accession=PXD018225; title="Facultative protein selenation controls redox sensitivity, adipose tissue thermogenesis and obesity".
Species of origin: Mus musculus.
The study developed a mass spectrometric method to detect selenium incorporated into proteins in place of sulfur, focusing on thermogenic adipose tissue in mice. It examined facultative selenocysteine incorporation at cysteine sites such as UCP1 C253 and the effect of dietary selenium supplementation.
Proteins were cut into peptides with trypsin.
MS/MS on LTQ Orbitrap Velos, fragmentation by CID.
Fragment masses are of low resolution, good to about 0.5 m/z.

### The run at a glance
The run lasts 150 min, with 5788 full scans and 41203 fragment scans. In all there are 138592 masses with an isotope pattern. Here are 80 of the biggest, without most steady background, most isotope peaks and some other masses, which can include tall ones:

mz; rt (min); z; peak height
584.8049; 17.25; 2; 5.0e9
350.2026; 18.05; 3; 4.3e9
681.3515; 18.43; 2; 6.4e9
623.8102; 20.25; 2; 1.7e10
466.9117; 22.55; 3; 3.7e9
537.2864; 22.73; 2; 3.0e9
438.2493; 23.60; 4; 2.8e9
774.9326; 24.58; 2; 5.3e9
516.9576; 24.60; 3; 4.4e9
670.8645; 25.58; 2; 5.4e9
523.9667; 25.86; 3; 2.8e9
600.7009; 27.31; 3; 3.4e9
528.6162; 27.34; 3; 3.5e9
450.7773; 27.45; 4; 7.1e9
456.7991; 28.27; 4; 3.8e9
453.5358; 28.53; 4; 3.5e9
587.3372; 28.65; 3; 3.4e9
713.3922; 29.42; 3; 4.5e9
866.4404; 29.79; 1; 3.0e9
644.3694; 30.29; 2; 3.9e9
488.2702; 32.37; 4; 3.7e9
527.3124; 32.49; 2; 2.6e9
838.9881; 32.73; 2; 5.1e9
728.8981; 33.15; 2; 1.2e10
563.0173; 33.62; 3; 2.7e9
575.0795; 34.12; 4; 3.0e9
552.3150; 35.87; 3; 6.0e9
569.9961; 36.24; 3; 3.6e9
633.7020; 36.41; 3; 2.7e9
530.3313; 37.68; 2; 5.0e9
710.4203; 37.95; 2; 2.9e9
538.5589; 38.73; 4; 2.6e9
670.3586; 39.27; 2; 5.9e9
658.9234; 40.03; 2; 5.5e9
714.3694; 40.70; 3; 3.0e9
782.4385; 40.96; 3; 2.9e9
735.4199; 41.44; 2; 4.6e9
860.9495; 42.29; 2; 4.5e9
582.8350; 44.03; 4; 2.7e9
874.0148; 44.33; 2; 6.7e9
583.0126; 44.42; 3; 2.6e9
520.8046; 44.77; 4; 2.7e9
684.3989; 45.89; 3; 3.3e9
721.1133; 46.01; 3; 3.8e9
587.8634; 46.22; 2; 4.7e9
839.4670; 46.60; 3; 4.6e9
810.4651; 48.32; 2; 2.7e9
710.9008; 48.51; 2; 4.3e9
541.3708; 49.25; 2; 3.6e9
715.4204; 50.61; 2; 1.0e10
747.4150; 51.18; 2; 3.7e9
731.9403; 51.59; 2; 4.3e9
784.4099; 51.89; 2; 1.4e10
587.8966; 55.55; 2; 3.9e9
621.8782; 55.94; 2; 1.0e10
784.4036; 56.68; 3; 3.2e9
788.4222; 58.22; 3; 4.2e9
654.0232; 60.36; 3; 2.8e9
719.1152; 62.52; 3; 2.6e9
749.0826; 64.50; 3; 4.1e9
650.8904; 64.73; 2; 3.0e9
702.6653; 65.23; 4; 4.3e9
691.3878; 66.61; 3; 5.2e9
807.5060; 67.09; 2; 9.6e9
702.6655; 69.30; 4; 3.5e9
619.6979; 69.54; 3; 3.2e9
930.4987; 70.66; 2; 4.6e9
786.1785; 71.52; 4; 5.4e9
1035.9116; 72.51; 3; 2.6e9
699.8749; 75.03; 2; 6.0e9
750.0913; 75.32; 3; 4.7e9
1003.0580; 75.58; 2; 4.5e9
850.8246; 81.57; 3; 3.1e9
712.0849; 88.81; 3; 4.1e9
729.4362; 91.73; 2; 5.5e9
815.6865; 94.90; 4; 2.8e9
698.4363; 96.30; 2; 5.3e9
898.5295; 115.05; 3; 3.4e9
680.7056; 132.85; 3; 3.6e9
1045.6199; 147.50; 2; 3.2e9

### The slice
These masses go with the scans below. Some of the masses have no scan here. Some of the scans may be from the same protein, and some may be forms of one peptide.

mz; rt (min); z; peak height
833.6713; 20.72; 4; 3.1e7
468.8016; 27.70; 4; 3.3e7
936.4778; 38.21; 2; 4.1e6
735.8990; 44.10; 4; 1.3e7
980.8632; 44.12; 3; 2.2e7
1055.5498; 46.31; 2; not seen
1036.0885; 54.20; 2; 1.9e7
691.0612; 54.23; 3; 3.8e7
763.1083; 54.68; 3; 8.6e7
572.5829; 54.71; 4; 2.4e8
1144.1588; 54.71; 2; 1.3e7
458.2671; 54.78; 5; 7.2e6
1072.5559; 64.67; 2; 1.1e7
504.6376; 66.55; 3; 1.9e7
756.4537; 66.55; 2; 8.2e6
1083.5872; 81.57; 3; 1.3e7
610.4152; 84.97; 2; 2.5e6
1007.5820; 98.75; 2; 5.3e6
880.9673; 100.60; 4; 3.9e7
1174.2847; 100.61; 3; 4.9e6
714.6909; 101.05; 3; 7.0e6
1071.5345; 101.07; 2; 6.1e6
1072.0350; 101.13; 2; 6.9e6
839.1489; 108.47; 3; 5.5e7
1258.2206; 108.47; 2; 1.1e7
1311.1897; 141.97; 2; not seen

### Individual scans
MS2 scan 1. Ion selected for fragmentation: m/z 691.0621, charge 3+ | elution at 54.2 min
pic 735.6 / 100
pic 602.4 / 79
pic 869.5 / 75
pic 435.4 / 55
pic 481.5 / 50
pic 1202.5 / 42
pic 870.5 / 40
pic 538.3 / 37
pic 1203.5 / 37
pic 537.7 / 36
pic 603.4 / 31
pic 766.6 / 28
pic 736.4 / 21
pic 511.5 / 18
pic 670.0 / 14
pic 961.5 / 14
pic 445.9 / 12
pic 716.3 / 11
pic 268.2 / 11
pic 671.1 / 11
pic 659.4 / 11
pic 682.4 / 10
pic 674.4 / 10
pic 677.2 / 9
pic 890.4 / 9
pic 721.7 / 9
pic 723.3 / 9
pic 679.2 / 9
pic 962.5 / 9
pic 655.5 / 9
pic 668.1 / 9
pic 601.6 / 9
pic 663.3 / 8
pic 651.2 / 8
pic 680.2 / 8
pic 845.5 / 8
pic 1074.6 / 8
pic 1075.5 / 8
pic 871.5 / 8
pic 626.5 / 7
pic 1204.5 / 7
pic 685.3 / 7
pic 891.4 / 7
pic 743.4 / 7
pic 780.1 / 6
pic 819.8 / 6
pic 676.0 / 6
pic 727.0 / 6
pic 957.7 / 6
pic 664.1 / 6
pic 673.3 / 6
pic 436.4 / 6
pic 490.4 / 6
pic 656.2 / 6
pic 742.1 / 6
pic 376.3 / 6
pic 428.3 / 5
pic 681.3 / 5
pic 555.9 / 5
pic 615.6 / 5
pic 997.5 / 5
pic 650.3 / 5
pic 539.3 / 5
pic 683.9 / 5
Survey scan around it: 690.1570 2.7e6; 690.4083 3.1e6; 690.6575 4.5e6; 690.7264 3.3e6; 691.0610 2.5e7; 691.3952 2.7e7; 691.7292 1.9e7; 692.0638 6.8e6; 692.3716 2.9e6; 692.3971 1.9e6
Match: [+229.1629]-QQEAGFALQPGLPEK[+229.1629]
Assignment confidence: 99%
Source protein: Nesprin-2 (Syne2, Q6ZWQ0)
Assigned peaks: 376.3 = y1+ | 435.4 = y6++ | 445.9 = b6++ | 481.5 = b7++ | 490.4 = y7-H2O++ | 537.7 = b8++ | 555.9 = y8++ | 601.6 = b9++ | 602.4 = y3+ | 603.4 = y3+ isotope | 650.3 = b10++ | 670.0 = b11-H2O++ | 679.2 = b11++ | 735.6 = b12++ | 743.4 = b5+ | 869.5 = y6+ | 870.5 = y6+ isotope | 890.4 = b6+ | 961.5 = b7+ | 962.5 = b7+ isotope | 997.5 = y7+ | 1074.6 = b8+ | 1202.5 = b9+ | 1203.5 = b9+ isotope

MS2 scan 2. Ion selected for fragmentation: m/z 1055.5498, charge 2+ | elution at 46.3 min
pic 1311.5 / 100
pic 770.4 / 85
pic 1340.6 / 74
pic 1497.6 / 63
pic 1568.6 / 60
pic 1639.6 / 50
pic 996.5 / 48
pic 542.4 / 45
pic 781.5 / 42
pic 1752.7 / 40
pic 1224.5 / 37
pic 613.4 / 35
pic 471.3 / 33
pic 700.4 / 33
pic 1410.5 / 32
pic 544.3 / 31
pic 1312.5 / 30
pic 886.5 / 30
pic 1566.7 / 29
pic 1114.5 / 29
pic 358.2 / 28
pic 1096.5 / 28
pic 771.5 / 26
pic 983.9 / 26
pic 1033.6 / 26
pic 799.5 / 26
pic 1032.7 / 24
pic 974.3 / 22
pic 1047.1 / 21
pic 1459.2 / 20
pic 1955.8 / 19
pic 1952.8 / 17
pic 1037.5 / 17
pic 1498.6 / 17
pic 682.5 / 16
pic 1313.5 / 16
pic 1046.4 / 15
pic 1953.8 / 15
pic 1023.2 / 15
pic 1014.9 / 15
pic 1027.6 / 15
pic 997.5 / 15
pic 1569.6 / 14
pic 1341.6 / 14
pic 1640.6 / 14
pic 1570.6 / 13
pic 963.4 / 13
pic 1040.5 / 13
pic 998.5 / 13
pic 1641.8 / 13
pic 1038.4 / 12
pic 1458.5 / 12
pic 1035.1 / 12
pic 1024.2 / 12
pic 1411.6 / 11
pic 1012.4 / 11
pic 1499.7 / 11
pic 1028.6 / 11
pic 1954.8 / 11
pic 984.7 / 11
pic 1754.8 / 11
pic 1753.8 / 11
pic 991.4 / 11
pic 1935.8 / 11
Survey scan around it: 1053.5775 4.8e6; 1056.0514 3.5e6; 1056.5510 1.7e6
Match: [+229.1629]-QLAASVSC[+125.0477]PEPEGQIAR
Assignment confidence: 99%
Source protein: Nesprin-2 (Syne2, Q6ZWQ0)
Assigned peaks: 358.2 = b1+ | 471.3 = b2+ | 542.4 = b3+ | 544.3 = y5+ | 613.4 = b4+ | 682.5 = b5-H2O+ | 700.4 = b5+ | 770.4 = y7+ | 781.5 = b6-H2O+ | 799.5 = b6+ | 886.5 = b7+ | 996.5 = y9+ | 997.5 = y9+ isotope | 1046.4 = parent-H2O++ | 1096.5 = b8-H2O+ | 1114.5 = b8+ | 1224.5 = y10+ | 1311.5 = y11+ | 1312.5 = y11+ isotope | 1340.6 = b10+ | 1341.6 = b10+ isotope | 1410.5 = y12+ | 1411.6 = y12+ isotope | 1497.6 = y13+ | 1498.6 = y13+ isotope | 1566.7 = b12+ | 1568.6 = y14+ | 1569.6 = y14+ isotope | 1639.6 = y15+ | 1640.6 = y15+ isotope | 1752.7 = y16+ | 1753.8 = y16+ isotope

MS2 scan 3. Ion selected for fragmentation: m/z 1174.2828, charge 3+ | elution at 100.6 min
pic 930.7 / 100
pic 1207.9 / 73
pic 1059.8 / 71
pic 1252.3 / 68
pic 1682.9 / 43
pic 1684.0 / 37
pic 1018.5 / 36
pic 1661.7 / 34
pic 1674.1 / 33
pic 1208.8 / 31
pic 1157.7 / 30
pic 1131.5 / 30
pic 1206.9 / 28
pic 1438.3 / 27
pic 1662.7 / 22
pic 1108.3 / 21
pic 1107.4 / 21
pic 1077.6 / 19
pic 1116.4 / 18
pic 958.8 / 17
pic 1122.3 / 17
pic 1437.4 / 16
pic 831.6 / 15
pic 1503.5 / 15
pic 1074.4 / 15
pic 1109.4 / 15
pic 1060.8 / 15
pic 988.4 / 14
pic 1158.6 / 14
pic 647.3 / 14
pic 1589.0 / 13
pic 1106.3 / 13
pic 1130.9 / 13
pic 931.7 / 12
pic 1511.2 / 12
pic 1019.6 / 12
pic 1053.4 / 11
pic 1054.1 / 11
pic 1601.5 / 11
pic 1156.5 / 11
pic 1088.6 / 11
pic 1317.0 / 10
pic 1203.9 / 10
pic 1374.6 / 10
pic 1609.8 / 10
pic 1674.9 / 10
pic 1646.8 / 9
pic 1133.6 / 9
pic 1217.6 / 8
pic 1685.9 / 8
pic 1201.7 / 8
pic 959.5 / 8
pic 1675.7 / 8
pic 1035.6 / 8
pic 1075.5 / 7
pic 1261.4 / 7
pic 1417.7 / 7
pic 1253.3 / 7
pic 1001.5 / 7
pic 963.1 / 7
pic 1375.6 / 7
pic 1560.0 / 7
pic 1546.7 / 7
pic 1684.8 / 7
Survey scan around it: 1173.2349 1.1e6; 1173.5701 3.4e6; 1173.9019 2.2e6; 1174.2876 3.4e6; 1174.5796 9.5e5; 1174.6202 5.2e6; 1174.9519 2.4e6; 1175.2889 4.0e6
Match: [+229.1629]-DK[+229.1629]EQELSEEDK[+229.1629]QLQDELEMLVER
Assignment confidence: 99%
Source protein: 26S proteasome non-ATPase regulatory subunit 2 (Psmd2, Q8VDM4)
Assigned peaks: 647.3 = y5+ | 831.6 = b3+ or b10++ | 930.7 = y13++ | 959.5 = b4+ | 988.4 = y14++ | 1018.5 = y8+ | 1019.6 = y8+ isotope | 1059.8 = y22+++ | 1074.4 = b12++ | 1088.6 = b5+ | 1108.3 = y16-H2O++ | 1130.9 = b13++ | 1133.6 = y9+ | 1201.7 = b6+ | 1252.3 = b15++ | 1261.4 = y10+ | 1317.0 = b16++ | 1374.6 = y11+ | 1375.6 = y11+ isotope | 1417.7 = b8+ | 1503.5 = b19++ | 1546.7 = b9+ | 1560.0 = b20++ | 1589.0 = y22++ | 1609.8 = b21++ | 1661.7 = b10+ | 1662.7 = b10+ isotope | 1674.1 = b22++

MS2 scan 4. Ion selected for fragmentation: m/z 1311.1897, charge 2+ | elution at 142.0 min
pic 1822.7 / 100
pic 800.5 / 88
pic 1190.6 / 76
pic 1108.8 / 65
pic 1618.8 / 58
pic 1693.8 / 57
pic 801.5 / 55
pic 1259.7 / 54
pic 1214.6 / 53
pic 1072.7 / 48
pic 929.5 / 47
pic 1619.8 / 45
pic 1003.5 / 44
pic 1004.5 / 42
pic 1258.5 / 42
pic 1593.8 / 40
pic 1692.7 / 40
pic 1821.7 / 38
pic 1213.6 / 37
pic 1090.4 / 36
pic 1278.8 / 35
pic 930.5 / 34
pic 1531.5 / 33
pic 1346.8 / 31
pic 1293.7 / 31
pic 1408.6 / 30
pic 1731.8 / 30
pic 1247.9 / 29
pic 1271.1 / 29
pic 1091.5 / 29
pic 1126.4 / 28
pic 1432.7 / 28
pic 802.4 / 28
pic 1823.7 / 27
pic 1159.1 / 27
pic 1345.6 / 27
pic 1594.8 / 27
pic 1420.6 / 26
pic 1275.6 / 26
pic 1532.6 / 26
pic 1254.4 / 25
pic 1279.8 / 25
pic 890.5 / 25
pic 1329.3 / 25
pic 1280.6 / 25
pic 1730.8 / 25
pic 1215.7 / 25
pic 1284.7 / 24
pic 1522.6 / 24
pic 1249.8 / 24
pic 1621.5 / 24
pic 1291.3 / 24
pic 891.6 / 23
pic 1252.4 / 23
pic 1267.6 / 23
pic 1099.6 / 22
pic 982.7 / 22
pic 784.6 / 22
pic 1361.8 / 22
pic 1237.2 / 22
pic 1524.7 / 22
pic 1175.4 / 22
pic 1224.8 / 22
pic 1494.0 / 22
Match: [+229.1629]-EAISEMISWMN[+0.9840]AVEPQAAGK[+229.1629]
Assignment confidence: 85%
Source protein: Nesprin-2 (Syne2, Q6ZWQ0)
Assigned peaks: 800.5 = y6+ | 801.5 = y6+ isotope | 890.5 = b6+ | 929.5 = y7+ | 930.5 = y7+ isotope | 1003.5 = b7+ | 1090.4 = b8+ | 1091.5 = b8+ isotope | 1099.6 = y9+ | 1214.6 = y10+ | 1215.7 = y10+ isotope | 1258.5 = b9-H2O+ | 1345.6 = y11+ | 1522.6 = b11+ | 1593.8 = b12+ | 1594.8 = b12+ isotope | 1618.8 = y13+ | 1619.8 = y13+ isotope | 1692.7 = b13+ | 1731.8 = y14+ | 1821.7 = b14+

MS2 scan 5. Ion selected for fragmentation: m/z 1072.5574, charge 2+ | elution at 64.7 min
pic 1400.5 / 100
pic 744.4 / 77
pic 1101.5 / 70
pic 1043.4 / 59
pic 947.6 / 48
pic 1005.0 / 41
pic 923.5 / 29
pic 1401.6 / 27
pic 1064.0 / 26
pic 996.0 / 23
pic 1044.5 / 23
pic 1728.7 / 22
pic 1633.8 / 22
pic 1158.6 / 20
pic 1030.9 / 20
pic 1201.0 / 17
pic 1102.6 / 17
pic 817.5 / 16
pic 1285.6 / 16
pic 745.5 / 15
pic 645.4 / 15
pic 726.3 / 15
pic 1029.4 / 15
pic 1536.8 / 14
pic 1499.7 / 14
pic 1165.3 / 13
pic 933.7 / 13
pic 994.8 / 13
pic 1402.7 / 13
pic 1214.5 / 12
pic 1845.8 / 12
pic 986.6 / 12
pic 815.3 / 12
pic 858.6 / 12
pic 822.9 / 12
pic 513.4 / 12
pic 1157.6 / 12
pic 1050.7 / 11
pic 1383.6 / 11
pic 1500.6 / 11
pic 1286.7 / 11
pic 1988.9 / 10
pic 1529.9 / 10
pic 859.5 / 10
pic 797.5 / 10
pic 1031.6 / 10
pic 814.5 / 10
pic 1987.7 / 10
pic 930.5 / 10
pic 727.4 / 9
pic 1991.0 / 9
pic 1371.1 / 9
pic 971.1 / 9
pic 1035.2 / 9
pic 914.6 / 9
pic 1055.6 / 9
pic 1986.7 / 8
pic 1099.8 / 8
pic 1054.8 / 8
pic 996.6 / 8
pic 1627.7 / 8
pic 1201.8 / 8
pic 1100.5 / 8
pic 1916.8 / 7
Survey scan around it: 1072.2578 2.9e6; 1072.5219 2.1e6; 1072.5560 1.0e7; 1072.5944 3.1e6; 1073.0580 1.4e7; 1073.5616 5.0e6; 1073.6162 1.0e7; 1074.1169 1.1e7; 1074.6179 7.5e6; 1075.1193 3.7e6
Match: [+229.1629]-WTQVNQDLADQLQEAR
Assignment confidence: 99%
Source protein: Nesprin-2 (Syne2, Q6ZWQ0)
Assigned peaks: 645.4 = b3+ | 726.3 = b4-H2O+ or y6-H2O+ | 744.4 = y6+ or b4+ | 814.5 = y14++ | 858.6 = b5+ | 930.5 = y8+ | 986.6 = b6+ | 1043.4 = y9+ | 1044.5 = y9+ isotope | 1101.5 = b7+ | 1102.6 = b7+ isotope | 1158.6 = y10+ | 1214.5 = b8+ | 1285.6 = b9+ | 1383.6 = b10-NH3+ or y12-NH3+ | 1400.5 = y12+ | 1401.6 = y12+ isotope | 1499.7 = y13+ | 1500.6 = y13+ isotope | 1627.7 = y14+ | 1728.7 = y15+

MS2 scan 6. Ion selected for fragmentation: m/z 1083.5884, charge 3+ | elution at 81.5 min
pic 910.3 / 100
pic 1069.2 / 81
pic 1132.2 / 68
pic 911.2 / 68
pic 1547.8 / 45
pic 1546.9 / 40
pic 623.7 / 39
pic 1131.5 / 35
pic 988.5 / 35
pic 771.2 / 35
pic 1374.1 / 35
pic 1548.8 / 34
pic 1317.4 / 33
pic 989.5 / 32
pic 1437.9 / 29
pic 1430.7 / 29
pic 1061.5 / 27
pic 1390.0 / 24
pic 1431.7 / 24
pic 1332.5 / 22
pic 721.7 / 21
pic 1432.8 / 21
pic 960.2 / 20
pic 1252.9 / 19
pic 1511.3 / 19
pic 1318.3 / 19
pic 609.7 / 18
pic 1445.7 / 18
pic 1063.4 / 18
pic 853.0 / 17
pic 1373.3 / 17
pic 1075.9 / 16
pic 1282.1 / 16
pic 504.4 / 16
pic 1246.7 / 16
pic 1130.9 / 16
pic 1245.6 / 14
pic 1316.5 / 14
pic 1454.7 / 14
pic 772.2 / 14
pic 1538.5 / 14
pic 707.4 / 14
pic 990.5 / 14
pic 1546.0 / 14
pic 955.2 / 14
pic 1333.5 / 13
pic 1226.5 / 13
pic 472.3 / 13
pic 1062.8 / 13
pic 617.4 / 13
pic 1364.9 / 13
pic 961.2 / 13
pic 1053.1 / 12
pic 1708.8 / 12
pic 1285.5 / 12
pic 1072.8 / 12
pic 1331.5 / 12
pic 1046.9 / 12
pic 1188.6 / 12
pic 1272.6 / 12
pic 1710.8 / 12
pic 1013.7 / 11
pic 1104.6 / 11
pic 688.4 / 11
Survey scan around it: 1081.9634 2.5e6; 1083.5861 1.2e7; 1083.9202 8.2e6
Match: [+229.1629]-IESELSK[+229.1629]PVVYDVC[+125.0477]DNQEIQK[+229.1629]
Assignment confidence: 99%
Source protein: Nesprin-2 (Syne2, Q6ZWQ0)
Assigned peaks: 472.3 = b2+ | 504.4 = y2+ | 617.4 = y3+ | 623.7 = b7++ | 688.4 = b4+ | 721.7 = b9++ | 771.2 = b10++ | 853.0 = b11++ | 910.3 = b12++ | 988.5 = y6+ | 1131.5 = b15++ | 1188.6 = b16++ | 1245.6 = b7+ | 1331.5 = y8+ | 1373.3 = b19++ | 1430.7 = y9+ | 1431.7 = y9+ isotope | 1708.8 = y11+

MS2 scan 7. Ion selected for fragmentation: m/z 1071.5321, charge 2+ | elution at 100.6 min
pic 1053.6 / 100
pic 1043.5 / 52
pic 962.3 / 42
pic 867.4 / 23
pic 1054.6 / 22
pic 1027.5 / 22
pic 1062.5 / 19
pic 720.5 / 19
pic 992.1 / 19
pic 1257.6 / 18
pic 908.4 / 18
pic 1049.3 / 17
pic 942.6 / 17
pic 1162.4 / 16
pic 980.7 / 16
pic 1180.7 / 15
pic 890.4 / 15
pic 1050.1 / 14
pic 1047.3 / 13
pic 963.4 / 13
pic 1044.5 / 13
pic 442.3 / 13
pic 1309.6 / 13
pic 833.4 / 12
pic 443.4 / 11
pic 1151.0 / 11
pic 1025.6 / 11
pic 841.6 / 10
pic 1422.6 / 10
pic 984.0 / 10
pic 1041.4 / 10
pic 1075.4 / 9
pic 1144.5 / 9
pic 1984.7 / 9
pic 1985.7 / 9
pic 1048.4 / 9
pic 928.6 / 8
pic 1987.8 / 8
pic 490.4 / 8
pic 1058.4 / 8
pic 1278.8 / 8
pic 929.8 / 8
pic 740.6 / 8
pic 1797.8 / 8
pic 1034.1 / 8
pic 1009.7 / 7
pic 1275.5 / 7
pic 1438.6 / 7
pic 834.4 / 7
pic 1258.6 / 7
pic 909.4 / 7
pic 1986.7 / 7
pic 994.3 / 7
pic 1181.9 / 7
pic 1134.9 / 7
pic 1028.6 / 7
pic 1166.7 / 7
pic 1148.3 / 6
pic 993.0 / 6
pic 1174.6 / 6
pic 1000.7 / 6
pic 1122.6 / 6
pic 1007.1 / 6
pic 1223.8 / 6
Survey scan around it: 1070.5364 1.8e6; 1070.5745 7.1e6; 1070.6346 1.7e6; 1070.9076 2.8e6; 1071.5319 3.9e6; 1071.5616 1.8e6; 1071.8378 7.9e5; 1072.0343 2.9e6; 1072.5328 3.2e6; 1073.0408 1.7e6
Match: [+229.1629]-DC[+125.0477]MEEISLFTENK[+229.1629]
Assignment confidence: 99%
Source protein: Nesprin-2 (Syne2, Q6ZWQ0)
Assigned peaks: 490.4 = y2+ | 720.5 = y4+ | 833.4 = b4+ | 834.4 = b4+ isotope | 867.4 = y5+ | 962.3 = b5+ | 963.4 = b5+ isotope | 980.7 = y6+ | 1062.5 = parent-H2O++ | 1075.4 = b6+ | 1144.5 = b7-H2O+ | 1162.4 = b7+ | 1180.7 = y8+ | 1257.6 = b8-H2O+ | 1258.6 = b8-H2O+ isotope | 1275.5 = b8+ | 1309.6 = y9+ | 1422.6 = b9+ | 1438.6 = y10+ | 1797.8 = y12+

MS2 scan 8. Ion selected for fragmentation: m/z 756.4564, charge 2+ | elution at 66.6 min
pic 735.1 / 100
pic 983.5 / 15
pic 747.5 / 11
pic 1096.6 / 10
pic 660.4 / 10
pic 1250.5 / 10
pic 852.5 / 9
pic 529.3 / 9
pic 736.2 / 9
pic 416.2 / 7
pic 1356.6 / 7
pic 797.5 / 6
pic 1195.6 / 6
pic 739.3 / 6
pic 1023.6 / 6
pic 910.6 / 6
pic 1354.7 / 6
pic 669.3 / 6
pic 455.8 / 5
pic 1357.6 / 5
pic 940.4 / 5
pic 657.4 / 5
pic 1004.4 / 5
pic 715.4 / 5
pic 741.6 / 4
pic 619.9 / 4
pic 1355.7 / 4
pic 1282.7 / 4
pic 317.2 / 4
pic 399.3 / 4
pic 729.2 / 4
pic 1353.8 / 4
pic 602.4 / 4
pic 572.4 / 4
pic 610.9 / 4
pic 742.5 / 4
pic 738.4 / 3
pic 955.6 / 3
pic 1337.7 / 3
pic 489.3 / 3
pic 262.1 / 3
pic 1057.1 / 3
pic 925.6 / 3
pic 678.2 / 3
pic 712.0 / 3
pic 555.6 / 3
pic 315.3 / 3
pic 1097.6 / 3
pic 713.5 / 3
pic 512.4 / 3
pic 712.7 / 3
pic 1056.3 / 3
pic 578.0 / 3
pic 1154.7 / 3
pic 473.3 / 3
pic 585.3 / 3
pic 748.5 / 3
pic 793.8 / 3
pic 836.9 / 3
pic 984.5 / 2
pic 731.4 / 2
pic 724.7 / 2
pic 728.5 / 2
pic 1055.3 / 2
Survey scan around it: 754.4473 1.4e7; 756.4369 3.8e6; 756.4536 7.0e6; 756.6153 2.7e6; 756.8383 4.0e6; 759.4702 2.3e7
Match: [+229.1629]-SVIMHLLSQVR
Assignment confidence: 99%
Source protein: Oxysterol-binding protein-related protein 9 (Osbpl9, A2A8Z1)
Assigned peaks: 317.2 = b1+ | 416.2 = b2+ | 489.3 = y4+ | 529.3 = b3+ | 585.3 = y5-NH3+ | 602.4 = y5+ | 660.4 = b4+ | 715.4 = y6+ | 747.5 = parent-H2O++ | 797.5 = b5+ | 852.5 = y7+ | 910.6 = b6+ | 983.5 = y8+ | 984.5 = y8+ isotope | 1023.6 = b7+ | 1096.6 = y9+ | 1097.6 = y9+ isotope | 1195.6 = y10+ | 1337.7 = b10+

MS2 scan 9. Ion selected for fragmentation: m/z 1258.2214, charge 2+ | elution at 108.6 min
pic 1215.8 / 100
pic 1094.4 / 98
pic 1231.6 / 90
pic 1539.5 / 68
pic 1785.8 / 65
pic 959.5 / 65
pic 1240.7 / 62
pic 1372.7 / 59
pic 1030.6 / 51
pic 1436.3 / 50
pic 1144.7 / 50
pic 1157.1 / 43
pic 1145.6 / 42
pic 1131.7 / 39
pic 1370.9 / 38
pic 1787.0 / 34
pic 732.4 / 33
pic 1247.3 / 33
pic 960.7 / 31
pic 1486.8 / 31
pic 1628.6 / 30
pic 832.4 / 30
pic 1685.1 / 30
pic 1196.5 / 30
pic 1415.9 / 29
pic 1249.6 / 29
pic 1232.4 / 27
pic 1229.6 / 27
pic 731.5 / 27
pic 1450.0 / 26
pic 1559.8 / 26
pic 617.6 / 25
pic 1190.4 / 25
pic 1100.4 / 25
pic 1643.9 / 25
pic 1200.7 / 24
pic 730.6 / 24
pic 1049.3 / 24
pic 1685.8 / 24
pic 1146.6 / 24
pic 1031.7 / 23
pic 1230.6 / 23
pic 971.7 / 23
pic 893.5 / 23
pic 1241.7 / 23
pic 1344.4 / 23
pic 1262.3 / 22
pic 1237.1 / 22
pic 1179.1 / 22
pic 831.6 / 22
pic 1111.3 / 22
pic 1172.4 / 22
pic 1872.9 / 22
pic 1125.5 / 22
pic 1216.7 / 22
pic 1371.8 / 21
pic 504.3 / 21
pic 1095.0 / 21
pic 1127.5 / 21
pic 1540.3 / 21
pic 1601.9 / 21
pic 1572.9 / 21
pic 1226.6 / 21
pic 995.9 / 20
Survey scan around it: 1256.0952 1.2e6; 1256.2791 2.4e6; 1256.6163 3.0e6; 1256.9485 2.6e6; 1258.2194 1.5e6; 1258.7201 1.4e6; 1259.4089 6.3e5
Match: [+229.1629]-VPSMSPESTLLNAQTLIQK[+229.1629]
Assignment confidence: 99%
Source protein: Nesprin-2 (Syne2, Q6ZWQ0)
Assigned peaks: 504.3 = y2+ | 617.6 = y3+ | 730.6 = y4+ | 731.5 = b5+ | 831.6 = y5+ | 959.5 = y6+ | 1030.6 = y7+ | 1031.7 = y7+ isotope | 1094.4 = y18++ | 1127.5 = b9-H2O+ | 1144.7 = y8+ | 1240.7 = b10-H2O+ or y9-NH3+ | 1370.9 = y10+ | 1785.8 = b15+ | 1787.0 = b15+ isotope

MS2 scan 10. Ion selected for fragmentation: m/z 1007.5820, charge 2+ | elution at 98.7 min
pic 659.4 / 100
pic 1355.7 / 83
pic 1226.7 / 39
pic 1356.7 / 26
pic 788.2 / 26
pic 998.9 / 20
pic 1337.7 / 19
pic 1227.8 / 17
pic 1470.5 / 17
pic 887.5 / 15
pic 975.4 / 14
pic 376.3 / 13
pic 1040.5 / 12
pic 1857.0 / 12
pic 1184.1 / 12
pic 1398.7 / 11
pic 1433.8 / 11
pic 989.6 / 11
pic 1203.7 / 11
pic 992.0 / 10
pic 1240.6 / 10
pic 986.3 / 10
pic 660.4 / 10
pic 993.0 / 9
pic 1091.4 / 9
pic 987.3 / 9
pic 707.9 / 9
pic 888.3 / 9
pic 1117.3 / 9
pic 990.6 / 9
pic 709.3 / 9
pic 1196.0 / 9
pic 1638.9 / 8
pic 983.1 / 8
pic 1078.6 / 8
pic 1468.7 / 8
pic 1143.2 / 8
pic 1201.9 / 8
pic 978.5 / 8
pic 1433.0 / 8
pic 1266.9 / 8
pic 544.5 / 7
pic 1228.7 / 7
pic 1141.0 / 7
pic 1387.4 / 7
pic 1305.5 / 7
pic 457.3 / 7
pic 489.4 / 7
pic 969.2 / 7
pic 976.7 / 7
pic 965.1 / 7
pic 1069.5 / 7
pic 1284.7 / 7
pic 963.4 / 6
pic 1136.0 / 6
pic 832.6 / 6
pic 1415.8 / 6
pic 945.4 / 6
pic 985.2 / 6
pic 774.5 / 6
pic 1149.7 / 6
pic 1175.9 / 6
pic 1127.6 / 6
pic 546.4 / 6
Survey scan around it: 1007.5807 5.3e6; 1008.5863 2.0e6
Match: [+229.1629]-NLSDEPLELDLGLK[+229.1629]
Assignment confidence: 99%
Source protein: Nesprin-2 (Syne2, Q6ZWQ0)
Assigned peaks: 376.3 = y1+ | 457.3 = b2+ | 489.4 = y2+ | 544.5 = b3+ | 546.4 = y3+ | 659.4 = y4+ or b4+ | 774.5 = y5+ | 788.2 = b5+ | 887.5 = y6+ | 998.9 = parent-H2O++ | 1127.6 = b8+ | 1226.7 = y9+ | 1227.8 = y9+ isotope | 1240.6 = b9+ | 1337.7 = b10-H2O+ or y10-H2O+ | 1355.7 = y10+ or b10+ | 1468.7 = b11+ | 1638.9 = b13+

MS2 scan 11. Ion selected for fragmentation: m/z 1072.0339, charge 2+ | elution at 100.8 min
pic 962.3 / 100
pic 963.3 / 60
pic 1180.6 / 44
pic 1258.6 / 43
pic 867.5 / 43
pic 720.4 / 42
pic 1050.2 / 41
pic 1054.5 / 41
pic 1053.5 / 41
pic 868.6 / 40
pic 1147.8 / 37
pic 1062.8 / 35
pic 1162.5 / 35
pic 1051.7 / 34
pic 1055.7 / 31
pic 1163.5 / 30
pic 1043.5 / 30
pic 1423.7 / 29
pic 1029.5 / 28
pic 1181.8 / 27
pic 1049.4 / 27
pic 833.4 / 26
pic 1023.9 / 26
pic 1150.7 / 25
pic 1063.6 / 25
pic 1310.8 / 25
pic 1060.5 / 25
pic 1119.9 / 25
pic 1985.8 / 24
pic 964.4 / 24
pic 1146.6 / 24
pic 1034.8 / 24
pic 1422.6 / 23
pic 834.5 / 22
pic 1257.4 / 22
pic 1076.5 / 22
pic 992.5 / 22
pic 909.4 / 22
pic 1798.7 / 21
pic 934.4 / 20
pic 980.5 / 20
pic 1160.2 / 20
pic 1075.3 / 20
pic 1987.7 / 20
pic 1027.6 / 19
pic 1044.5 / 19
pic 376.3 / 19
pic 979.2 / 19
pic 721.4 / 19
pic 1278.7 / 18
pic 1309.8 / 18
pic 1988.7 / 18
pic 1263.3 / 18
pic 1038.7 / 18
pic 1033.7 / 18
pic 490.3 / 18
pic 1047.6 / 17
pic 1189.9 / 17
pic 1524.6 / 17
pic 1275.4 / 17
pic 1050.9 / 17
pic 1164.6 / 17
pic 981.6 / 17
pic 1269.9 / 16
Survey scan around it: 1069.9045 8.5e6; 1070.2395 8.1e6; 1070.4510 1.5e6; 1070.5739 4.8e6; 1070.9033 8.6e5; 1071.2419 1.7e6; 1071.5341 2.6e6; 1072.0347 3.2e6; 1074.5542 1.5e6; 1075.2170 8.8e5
Match: [+229.1629]-DC[+125.0477]MEEISLFTENK[+229.1629] selected as M+1
Assignment confidence: 99%
Source protein: Nesprin-2 (Syne2, Q6ZWQ0)
Assigned peaks: 376.3 = y1+ | 490.3 = y2+ | 720.4 = y4+ | 721.4 = y4+ isotope | 833.4 = b4+ | 867.5 = y5+ | 934.4 = a5+ | 962.3 = b5+ | 963.3 = b5+ isotope | 980.5 = y6+ | 1062.8 = parent-H2O++ | 1075.3 = b6+ | 1162.5 = b7+ | 1163.5 = b7+ isotope | 1180.6 = y8+ | 1309.8 = y9+ | 1422.6 = b9+

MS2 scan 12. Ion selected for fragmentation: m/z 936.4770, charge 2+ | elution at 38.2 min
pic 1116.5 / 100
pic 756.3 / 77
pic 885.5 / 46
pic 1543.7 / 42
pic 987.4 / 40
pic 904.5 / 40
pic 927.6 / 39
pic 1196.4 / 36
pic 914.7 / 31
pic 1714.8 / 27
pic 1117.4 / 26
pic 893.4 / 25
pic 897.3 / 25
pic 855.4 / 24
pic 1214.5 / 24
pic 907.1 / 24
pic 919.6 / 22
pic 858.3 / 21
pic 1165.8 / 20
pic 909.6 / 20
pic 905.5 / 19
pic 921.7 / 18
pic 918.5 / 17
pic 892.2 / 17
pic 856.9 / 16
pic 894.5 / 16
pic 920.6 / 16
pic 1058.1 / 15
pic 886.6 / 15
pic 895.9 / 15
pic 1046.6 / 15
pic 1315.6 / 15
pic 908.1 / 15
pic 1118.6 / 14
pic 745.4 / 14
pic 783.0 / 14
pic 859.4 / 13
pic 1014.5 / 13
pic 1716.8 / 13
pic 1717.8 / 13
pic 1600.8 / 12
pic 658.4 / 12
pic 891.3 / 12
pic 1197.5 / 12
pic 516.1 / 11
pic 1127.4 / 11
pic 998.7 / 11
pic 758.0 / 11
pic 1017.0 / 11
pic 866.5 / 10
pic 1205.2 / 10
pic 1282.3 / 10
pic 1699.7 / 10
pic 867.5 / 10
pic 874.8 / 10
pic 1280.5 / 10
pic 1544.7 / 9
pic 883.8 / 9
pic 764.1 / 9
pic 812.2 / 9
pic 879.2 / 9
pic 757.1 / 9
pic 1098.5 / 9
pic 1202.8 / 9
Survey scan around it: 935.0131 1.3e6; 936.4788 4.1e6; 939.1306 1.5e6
Match: [+229.1629]-VC[+125.0477]TSLEEPSNSVPR
Assignment confidence: 99%
Source protein: Nesprin-2 (Syne2, Q6ZWQ0)
Assigned peaks: 658.4 = b3+ or y12++ | 745.4 = b4+ | 756.3 = y7+ | 757.1 = y7+ isotope | 858.3 = b5+ | 859.4 = b5+ isotope | 885.5 = y8+ | 886.6 = y8+ isotope | 927.6 = parent-H2O++ | 987.4 = b6+ | 1014.5 = y9+ | 1098.5 = b7-H2O+ | 1116.5 = b7+ | 1117.4 = b7+ isotope | 1127.4 = y10+ | 1214.5 = y11+ | 1315.6 = y12+ | 1543.7 = y13+ | 1544.7 = y13+ isotope | 1600.8 = b12+

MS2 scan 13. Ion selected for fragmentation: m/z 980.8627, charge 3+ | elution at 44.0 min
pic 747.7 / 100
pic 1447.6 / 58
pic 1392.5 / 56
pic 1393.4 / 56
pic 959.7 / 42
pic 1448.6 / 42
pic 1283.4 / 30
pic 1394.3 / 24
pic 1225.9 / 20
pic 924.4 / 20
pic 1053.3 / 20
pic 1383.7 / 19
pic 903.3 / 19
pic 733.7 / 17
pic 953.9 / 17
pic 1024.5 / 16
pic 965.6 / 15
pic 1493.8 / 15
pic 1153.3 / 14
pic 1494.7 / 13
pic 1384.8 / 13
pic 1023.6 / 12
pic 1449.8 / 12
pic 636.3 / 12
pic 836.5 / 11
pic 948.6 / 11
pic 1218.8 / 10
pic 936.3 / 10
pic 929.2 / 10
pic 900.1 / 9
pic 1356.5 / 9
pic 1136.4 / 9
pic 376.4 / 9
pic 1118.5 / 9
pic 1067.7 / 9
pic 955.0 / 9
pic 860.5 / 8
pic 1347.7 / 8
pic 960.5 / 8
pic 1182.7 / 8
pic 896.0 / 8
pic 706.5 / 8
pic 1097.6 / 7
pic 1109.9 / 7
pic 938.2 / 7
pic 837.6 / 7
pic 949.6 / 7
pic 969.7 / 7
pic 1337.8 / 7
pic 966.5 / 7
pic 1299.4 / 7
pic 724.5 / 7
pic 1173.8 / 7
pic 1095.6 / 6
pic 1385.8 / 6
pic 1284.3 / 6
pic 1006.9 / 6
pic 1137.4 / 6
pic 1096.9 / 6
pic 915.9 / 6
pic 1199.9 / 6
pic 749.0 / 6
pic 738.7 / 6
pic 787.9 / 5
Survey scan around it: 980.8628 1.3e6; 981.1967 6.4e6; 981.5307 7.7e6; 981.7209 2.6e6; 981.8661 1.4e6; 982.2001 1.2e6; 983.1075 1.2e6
Match: [+229.1629]-NFSQTSELK[+229.1629]PQQEESIMEK[+229.1629]
Assignment confidence: 99%
Source protein: Nesprin-2 (Syne2, Q6ZWQ0)
Assigned peaks: 376.4 = y1+ | 636.3 = y3+ | 724.5 = y10++ | 747.7 = b9++ | 836.5 = y5+ | 837.6 = y5+ isotope | 903.3 = y11++ | 924.4 = b12++ | 959.7 = y12++ | 965.6 = y6+ | 966.5 = y6+ isotope | 1023.6 = b7+ | 1024.5 = y13++ | 1053.3 = b14++ | 1067.7 = y14++ | 1096.9 = b15++ | 1118.5 = b8-H2O+ or y15++ | 1136.4 = b8+ | 1137.4 = b8+ isotope | 1153.3 = b16++ | 1218.8 = b17++ | 1225.9 = y17++ | 1283.4 = b18++ | 1299.4 = y18++ | 1447.6 = y10+ | 1448.6 = y10+ isotope | 1493.8 = b9+ | 1494.7 = b9+ isotope

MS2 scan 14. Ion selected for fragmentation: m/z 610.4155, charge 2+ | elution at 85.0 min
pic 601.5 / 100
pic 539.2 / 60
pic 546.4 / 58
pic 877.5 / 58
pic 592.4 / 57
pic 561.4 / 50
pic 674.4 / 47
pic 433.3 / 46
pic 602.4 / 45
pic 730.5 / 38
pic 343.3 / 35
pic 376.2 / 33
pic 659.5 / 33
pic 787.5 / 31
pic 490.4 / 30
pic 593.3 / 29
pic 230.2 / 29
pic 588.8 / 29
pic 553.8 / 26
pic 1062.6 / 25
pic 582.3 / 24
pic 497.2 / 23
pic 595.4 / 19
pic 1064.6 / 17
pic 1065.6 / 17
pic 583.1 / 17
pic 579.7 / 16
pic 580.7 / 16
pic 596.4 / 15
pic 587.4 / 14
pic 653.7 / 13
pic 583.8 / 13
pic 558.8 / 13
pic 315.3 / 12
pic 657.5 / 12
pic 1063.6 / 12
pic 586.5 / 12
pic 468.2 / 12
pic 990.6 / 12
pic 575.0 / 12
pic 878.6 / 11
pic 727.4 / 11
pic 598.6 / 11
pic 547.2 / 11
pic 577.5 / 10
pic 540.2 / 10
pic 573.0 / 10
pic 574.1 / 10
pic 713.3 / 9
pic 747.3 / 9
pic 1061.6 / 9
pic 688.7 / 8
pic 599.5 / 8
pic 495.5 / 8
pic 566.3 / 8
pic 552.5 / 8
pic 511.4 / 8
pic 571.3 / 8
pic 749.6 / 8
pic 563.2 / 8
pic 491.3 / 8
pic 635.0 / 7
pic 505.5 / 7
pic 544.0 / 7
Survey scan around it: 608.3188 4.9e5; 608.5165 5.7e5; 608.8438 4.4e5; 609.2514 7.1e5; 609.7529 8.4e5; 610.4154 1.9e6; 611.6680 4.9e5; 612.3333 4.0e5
Match: [+229.1629]-LFAIIGK[+229.1629]
Assignment confidence: 98%
Source protein: Nesprin-2 (Syne2, Q6ZWQ0) (or a close relative)
Assigned peaks: 315.3 = a1+ | 343.3 = b1+ | 376.2 = y1+ | 433.3 = y2+ | 490.4 = b2+ | 491.3 = b2+ isotope | 546.4 = y3+ | 547.2 = y3+ isotope | 561.4 = b3+ | 601.5 = parent-H2O++ | 659.5 = y4+ | 674.4 = b4+ | 730.5 = y5+ | 787.5 = b5+ | 877.5 = y6+ | 878.6 = y6+ isotope

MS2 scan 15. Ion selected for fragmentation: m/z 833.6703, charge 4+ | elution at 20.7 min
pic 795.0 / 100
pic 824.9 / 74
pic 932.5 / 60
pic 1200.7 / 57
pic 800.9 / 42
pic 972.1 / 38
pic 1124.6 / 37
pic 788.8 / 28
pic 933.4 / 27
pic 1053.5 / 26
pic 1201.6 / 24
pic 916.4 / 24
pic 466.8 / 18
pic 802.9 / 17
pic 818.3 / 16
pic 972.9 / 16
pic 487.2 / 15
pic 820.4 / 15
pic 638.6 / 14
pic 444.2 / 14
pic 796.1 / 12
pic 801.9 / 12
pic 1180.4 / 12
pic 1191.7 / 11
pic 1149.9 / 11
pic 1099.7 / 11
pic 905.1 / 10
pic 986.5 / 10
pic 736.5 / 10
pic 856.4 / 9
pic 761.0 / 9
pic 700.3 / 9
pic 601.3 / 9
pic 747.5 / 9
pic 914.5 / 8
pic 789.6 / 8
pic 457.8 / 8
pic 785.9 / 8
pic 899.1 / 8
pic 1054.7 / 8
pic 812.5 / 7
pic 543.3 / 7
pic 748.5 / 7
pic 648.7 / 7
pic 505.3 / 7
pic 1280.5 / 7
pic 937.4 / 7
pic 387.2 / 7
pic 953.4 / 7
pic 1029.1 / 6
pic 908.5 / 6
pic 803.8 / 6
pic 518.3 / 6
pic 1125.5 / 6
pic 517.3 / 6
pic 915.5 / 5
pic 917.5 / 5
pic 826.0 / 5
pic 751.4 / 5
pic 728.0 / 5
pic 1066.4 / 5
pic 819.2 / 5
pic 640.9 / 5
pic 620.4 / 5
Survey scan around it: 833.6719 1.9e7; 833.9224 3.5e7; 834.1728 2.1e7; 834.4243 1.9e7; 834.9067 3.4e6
Match: [+42.0106]-MEEGGRDK[+229.1629]TPVQSQQPSATTPSGADEK[+229.1629]
Assignment confidence: 90%
Source protein: 26S proteasome non-ATPase regulatory subunit 2 (Psmd2, Q8VDM4)
Assigned peaks: 466.8 = y7++ | 487.2 = y2-H2O+ | 505.3 = y2+ | 517.3 = y8++ | 620.4 = y3+ | 638.6 = b9++ | 736.5 = b11++ | 818.3 = y6-NH3+ | 819.2 = y6-NH3+ isotope | 905.1 = b24+++ | 914.5 = y7-H2O+ | 932.5 = y7+ | 933.4 = y7+ isotope | 972.1 = b15++ | 1029.1 = y18++ | 1099.7 = b18++ | 1149.9 = b19++ | 1191.7 = b20-H2O++ | 1200.7 = b20++

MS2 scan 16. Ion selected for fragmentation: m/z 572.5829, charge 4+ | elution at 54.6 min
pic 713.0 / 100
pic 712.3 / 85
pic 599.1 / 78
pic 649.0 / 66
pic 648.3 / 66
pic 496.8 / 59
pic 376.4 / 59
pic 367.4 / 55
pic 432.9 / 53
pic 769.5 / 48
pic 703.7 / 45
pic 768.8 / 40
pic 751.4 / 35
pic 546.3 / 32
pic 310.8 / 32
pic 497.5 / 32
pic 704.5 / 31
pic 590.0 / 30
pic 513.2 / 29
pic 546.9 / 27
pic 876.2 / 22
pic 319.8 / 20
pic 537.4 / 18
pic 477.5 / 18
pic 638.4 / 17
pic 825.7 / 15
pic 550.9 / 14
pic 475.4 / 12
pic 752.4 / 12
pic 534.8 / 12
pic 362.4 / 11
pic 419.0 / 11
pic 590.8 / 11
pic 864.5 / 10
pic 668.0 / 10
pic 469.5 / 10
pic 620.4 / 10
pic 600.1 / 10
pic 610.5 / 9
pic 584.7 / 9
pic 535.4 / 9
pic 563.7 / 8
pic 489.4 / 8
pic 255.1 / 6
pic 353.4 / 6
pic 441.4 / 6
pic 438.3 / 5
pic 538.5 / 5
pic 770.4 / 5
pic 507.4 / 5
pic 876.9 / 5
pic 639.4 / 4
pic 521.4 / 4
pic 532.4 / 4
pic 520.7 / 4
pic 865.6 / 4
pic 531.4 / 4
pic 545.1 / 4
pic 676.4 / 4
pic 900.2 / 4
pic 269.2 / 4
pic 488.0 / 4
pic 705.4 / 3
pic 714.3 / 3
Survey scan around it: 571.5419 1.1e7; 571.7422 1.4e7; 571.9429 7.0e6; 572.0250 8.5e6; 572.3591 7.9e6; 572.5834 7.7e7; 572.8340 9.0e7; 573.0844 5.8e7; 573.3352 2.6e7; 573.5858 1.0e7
Match: [+229.1629]-HAVTLLQVQDC[+125.0477]HVLK[+229.1629]
Assignment confidence: 99%
Source protein: Large ribosomal subunit protein uL3m (Mrpl3, Q99N95)
Assigned peaks: 269.2 = b3++ | 319.8 = b4++ | 376.4 = y1+ | 432.9 = b6++ or y8+++ | 438.3 = b2+ | 475.4 = y9+++ | 477.5 = y5++ | 488.0 = b7-H2O++ | 489.4 = y2+ | 496.8 = b7++ | 513.2 = y10+++ | 534.8 = y6++ | 537.4 = b3+ | 538.5 = b3+ isotope | 546.3 = b8++ | 550.9 = y11+++ | 584.7 = y12+++ | 599.1 = y7++ | 610.5 = b9++ | 620.4 = b4-H2O+ | 638.4 = b4+ | 648.3 = y8++ | 668.0 = b10++ | 712.3 = y9++ | 751.4 = b5+ | 752.4 = b5+ isotope | 768.8 = y10++ | 825.7 = y11++ | 864.5 = b6+ | 865.6 = b6+ isotope | 876.2 = y12++ | 900.2 = b13++

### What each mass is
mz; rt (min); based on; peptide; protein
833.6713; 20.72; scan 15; [+42.0106]-MEEGGRDK[+229.1629]TPVQSQQPSATTPSGADEK[+229.1629]; Psmd2
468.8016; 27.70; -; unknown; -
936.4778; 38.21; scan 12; [+229.1629]-VC[+125.0477]TSLEEPSNSVPR; Syne2
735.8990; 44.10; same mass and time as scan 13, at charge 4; [+229.1629]-NFSQTSELK[+229.1629]PQQEESIMEK[+229.1629]; Syne2
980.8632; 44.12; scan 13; [+229.1629]-NFSQTSELK[+229.1629]PQQEESIMEK[+229.1629]; Syne2
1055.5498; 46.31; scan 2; [+229.1629]-QLAASVSC[+125.0477]PEPEGQIAR; Syne2
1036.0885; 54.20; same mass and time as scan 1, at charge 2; [+229.1629]-QQEAGFALQPGLPEK[+229.1629]; Syne2
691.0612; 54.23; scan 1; [+229.1629]-QQEAGFALQPGLPEK[+229.1629]; Syne2
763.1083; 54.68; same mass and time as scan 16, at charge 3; [+229.1629]-HAVTLLQVQDC[+125.0477]HVLK[+229.1629]; Mrpl3
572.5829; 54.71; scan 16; [+229.1629]-HAVTLLQVQDC[+125.0477]HVLK[+229.1629]; Mrpl3
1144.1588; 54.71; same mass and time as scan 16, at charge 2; [+229.1629]-HAVTLLQVQDC[+125.0477]HVLK[+229.1629]; Mrpl3
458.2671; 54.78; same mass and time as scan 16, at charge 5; [+229.1629]-HAVTLLQVQDC[+125.0477]HVLK[+229.1629]; Mrpl3
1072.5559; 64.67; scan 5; [+229.1629]-WTQVNQDLADQLQEAR; Syne2
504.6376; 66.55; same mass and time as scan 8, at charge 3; [+229.1629]-SVIMHLLSQVR; Osbpl9
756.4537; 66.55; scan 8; [+229.1629]-SVIMHLLSQVR; Osbpl9
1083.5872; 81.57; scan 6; [+229.1629]-IESELSK[+229.1629]PVVYDVC[+125.0477]DNQEIQK[+229.1629]; Syne2
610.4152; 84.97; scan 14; [+229.1629]-LFAIIGK[+229.1629]; Syne2 (or a close relative)
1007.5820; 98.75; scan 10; [+229.1629]-NLSDEPLELDLGLK[+229.1629]; Syne2
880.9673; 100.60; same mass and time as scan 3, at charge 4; [+229.1629]-DK[+229.1629]EQELSEEDK[+229.1629]QLQDELEMLVER; Psmd2
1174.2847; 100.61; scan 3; [+229.1629]-DK[+229.1629]EQELSEEDK[+229.1629]QLQDELEMLVER; Psmd2
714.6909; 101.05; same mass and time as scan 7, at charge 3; [+229.1629]-DC[+125.0477]MEEISLFTENK[+229.1629]; Syne2
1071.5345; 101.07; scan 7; [+229.1629]-DC[+125.0477]MEEISLFTENK[+229.1629]; Syne2
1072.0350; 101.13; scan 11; [+229.1629]-DC[+125.0477]MEEISLFTENK[+229.1629] selected as M+1; Syne2
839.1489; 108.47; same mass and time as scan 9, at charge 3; [+229.1629]-VPSMSPESTLLNAQTLIQK[+229.1629]; Syne2
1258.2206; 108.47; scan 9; [+229.1629]-VPSMSPESTLLNAQTLIQK[+229.1629]; Syne2
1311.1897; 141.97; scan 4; [+229.1629]-EAISEMISWMN[+0.9840]AVEPQAAGK[+229.1629]; Syne2

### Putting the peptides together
- Scans 1, 2, 4, 5, 6, 7, 9, 10, 11, 12, 13 and 14: 11 peptides of Nesprin-2 (Syne2, Q6ZWQ0). These scans cover residues 832-845, 1084-1102, 1273-1286, 2154-2168, 2829-2835, 3063-3081, 4890-4906, 5049-5068, 5352-5367, 5945-5957 and 6028-6048 of its 6874 residues. 1 of the peptides could also come from a close relative.
- Scans 3 and 15: 2 peptides of 26S proteasome non-ATPase regulatory subunit 2 (Psmd2, Q8VDM4). These scans cover residues 1-27 and 40-62 of its 908 residues.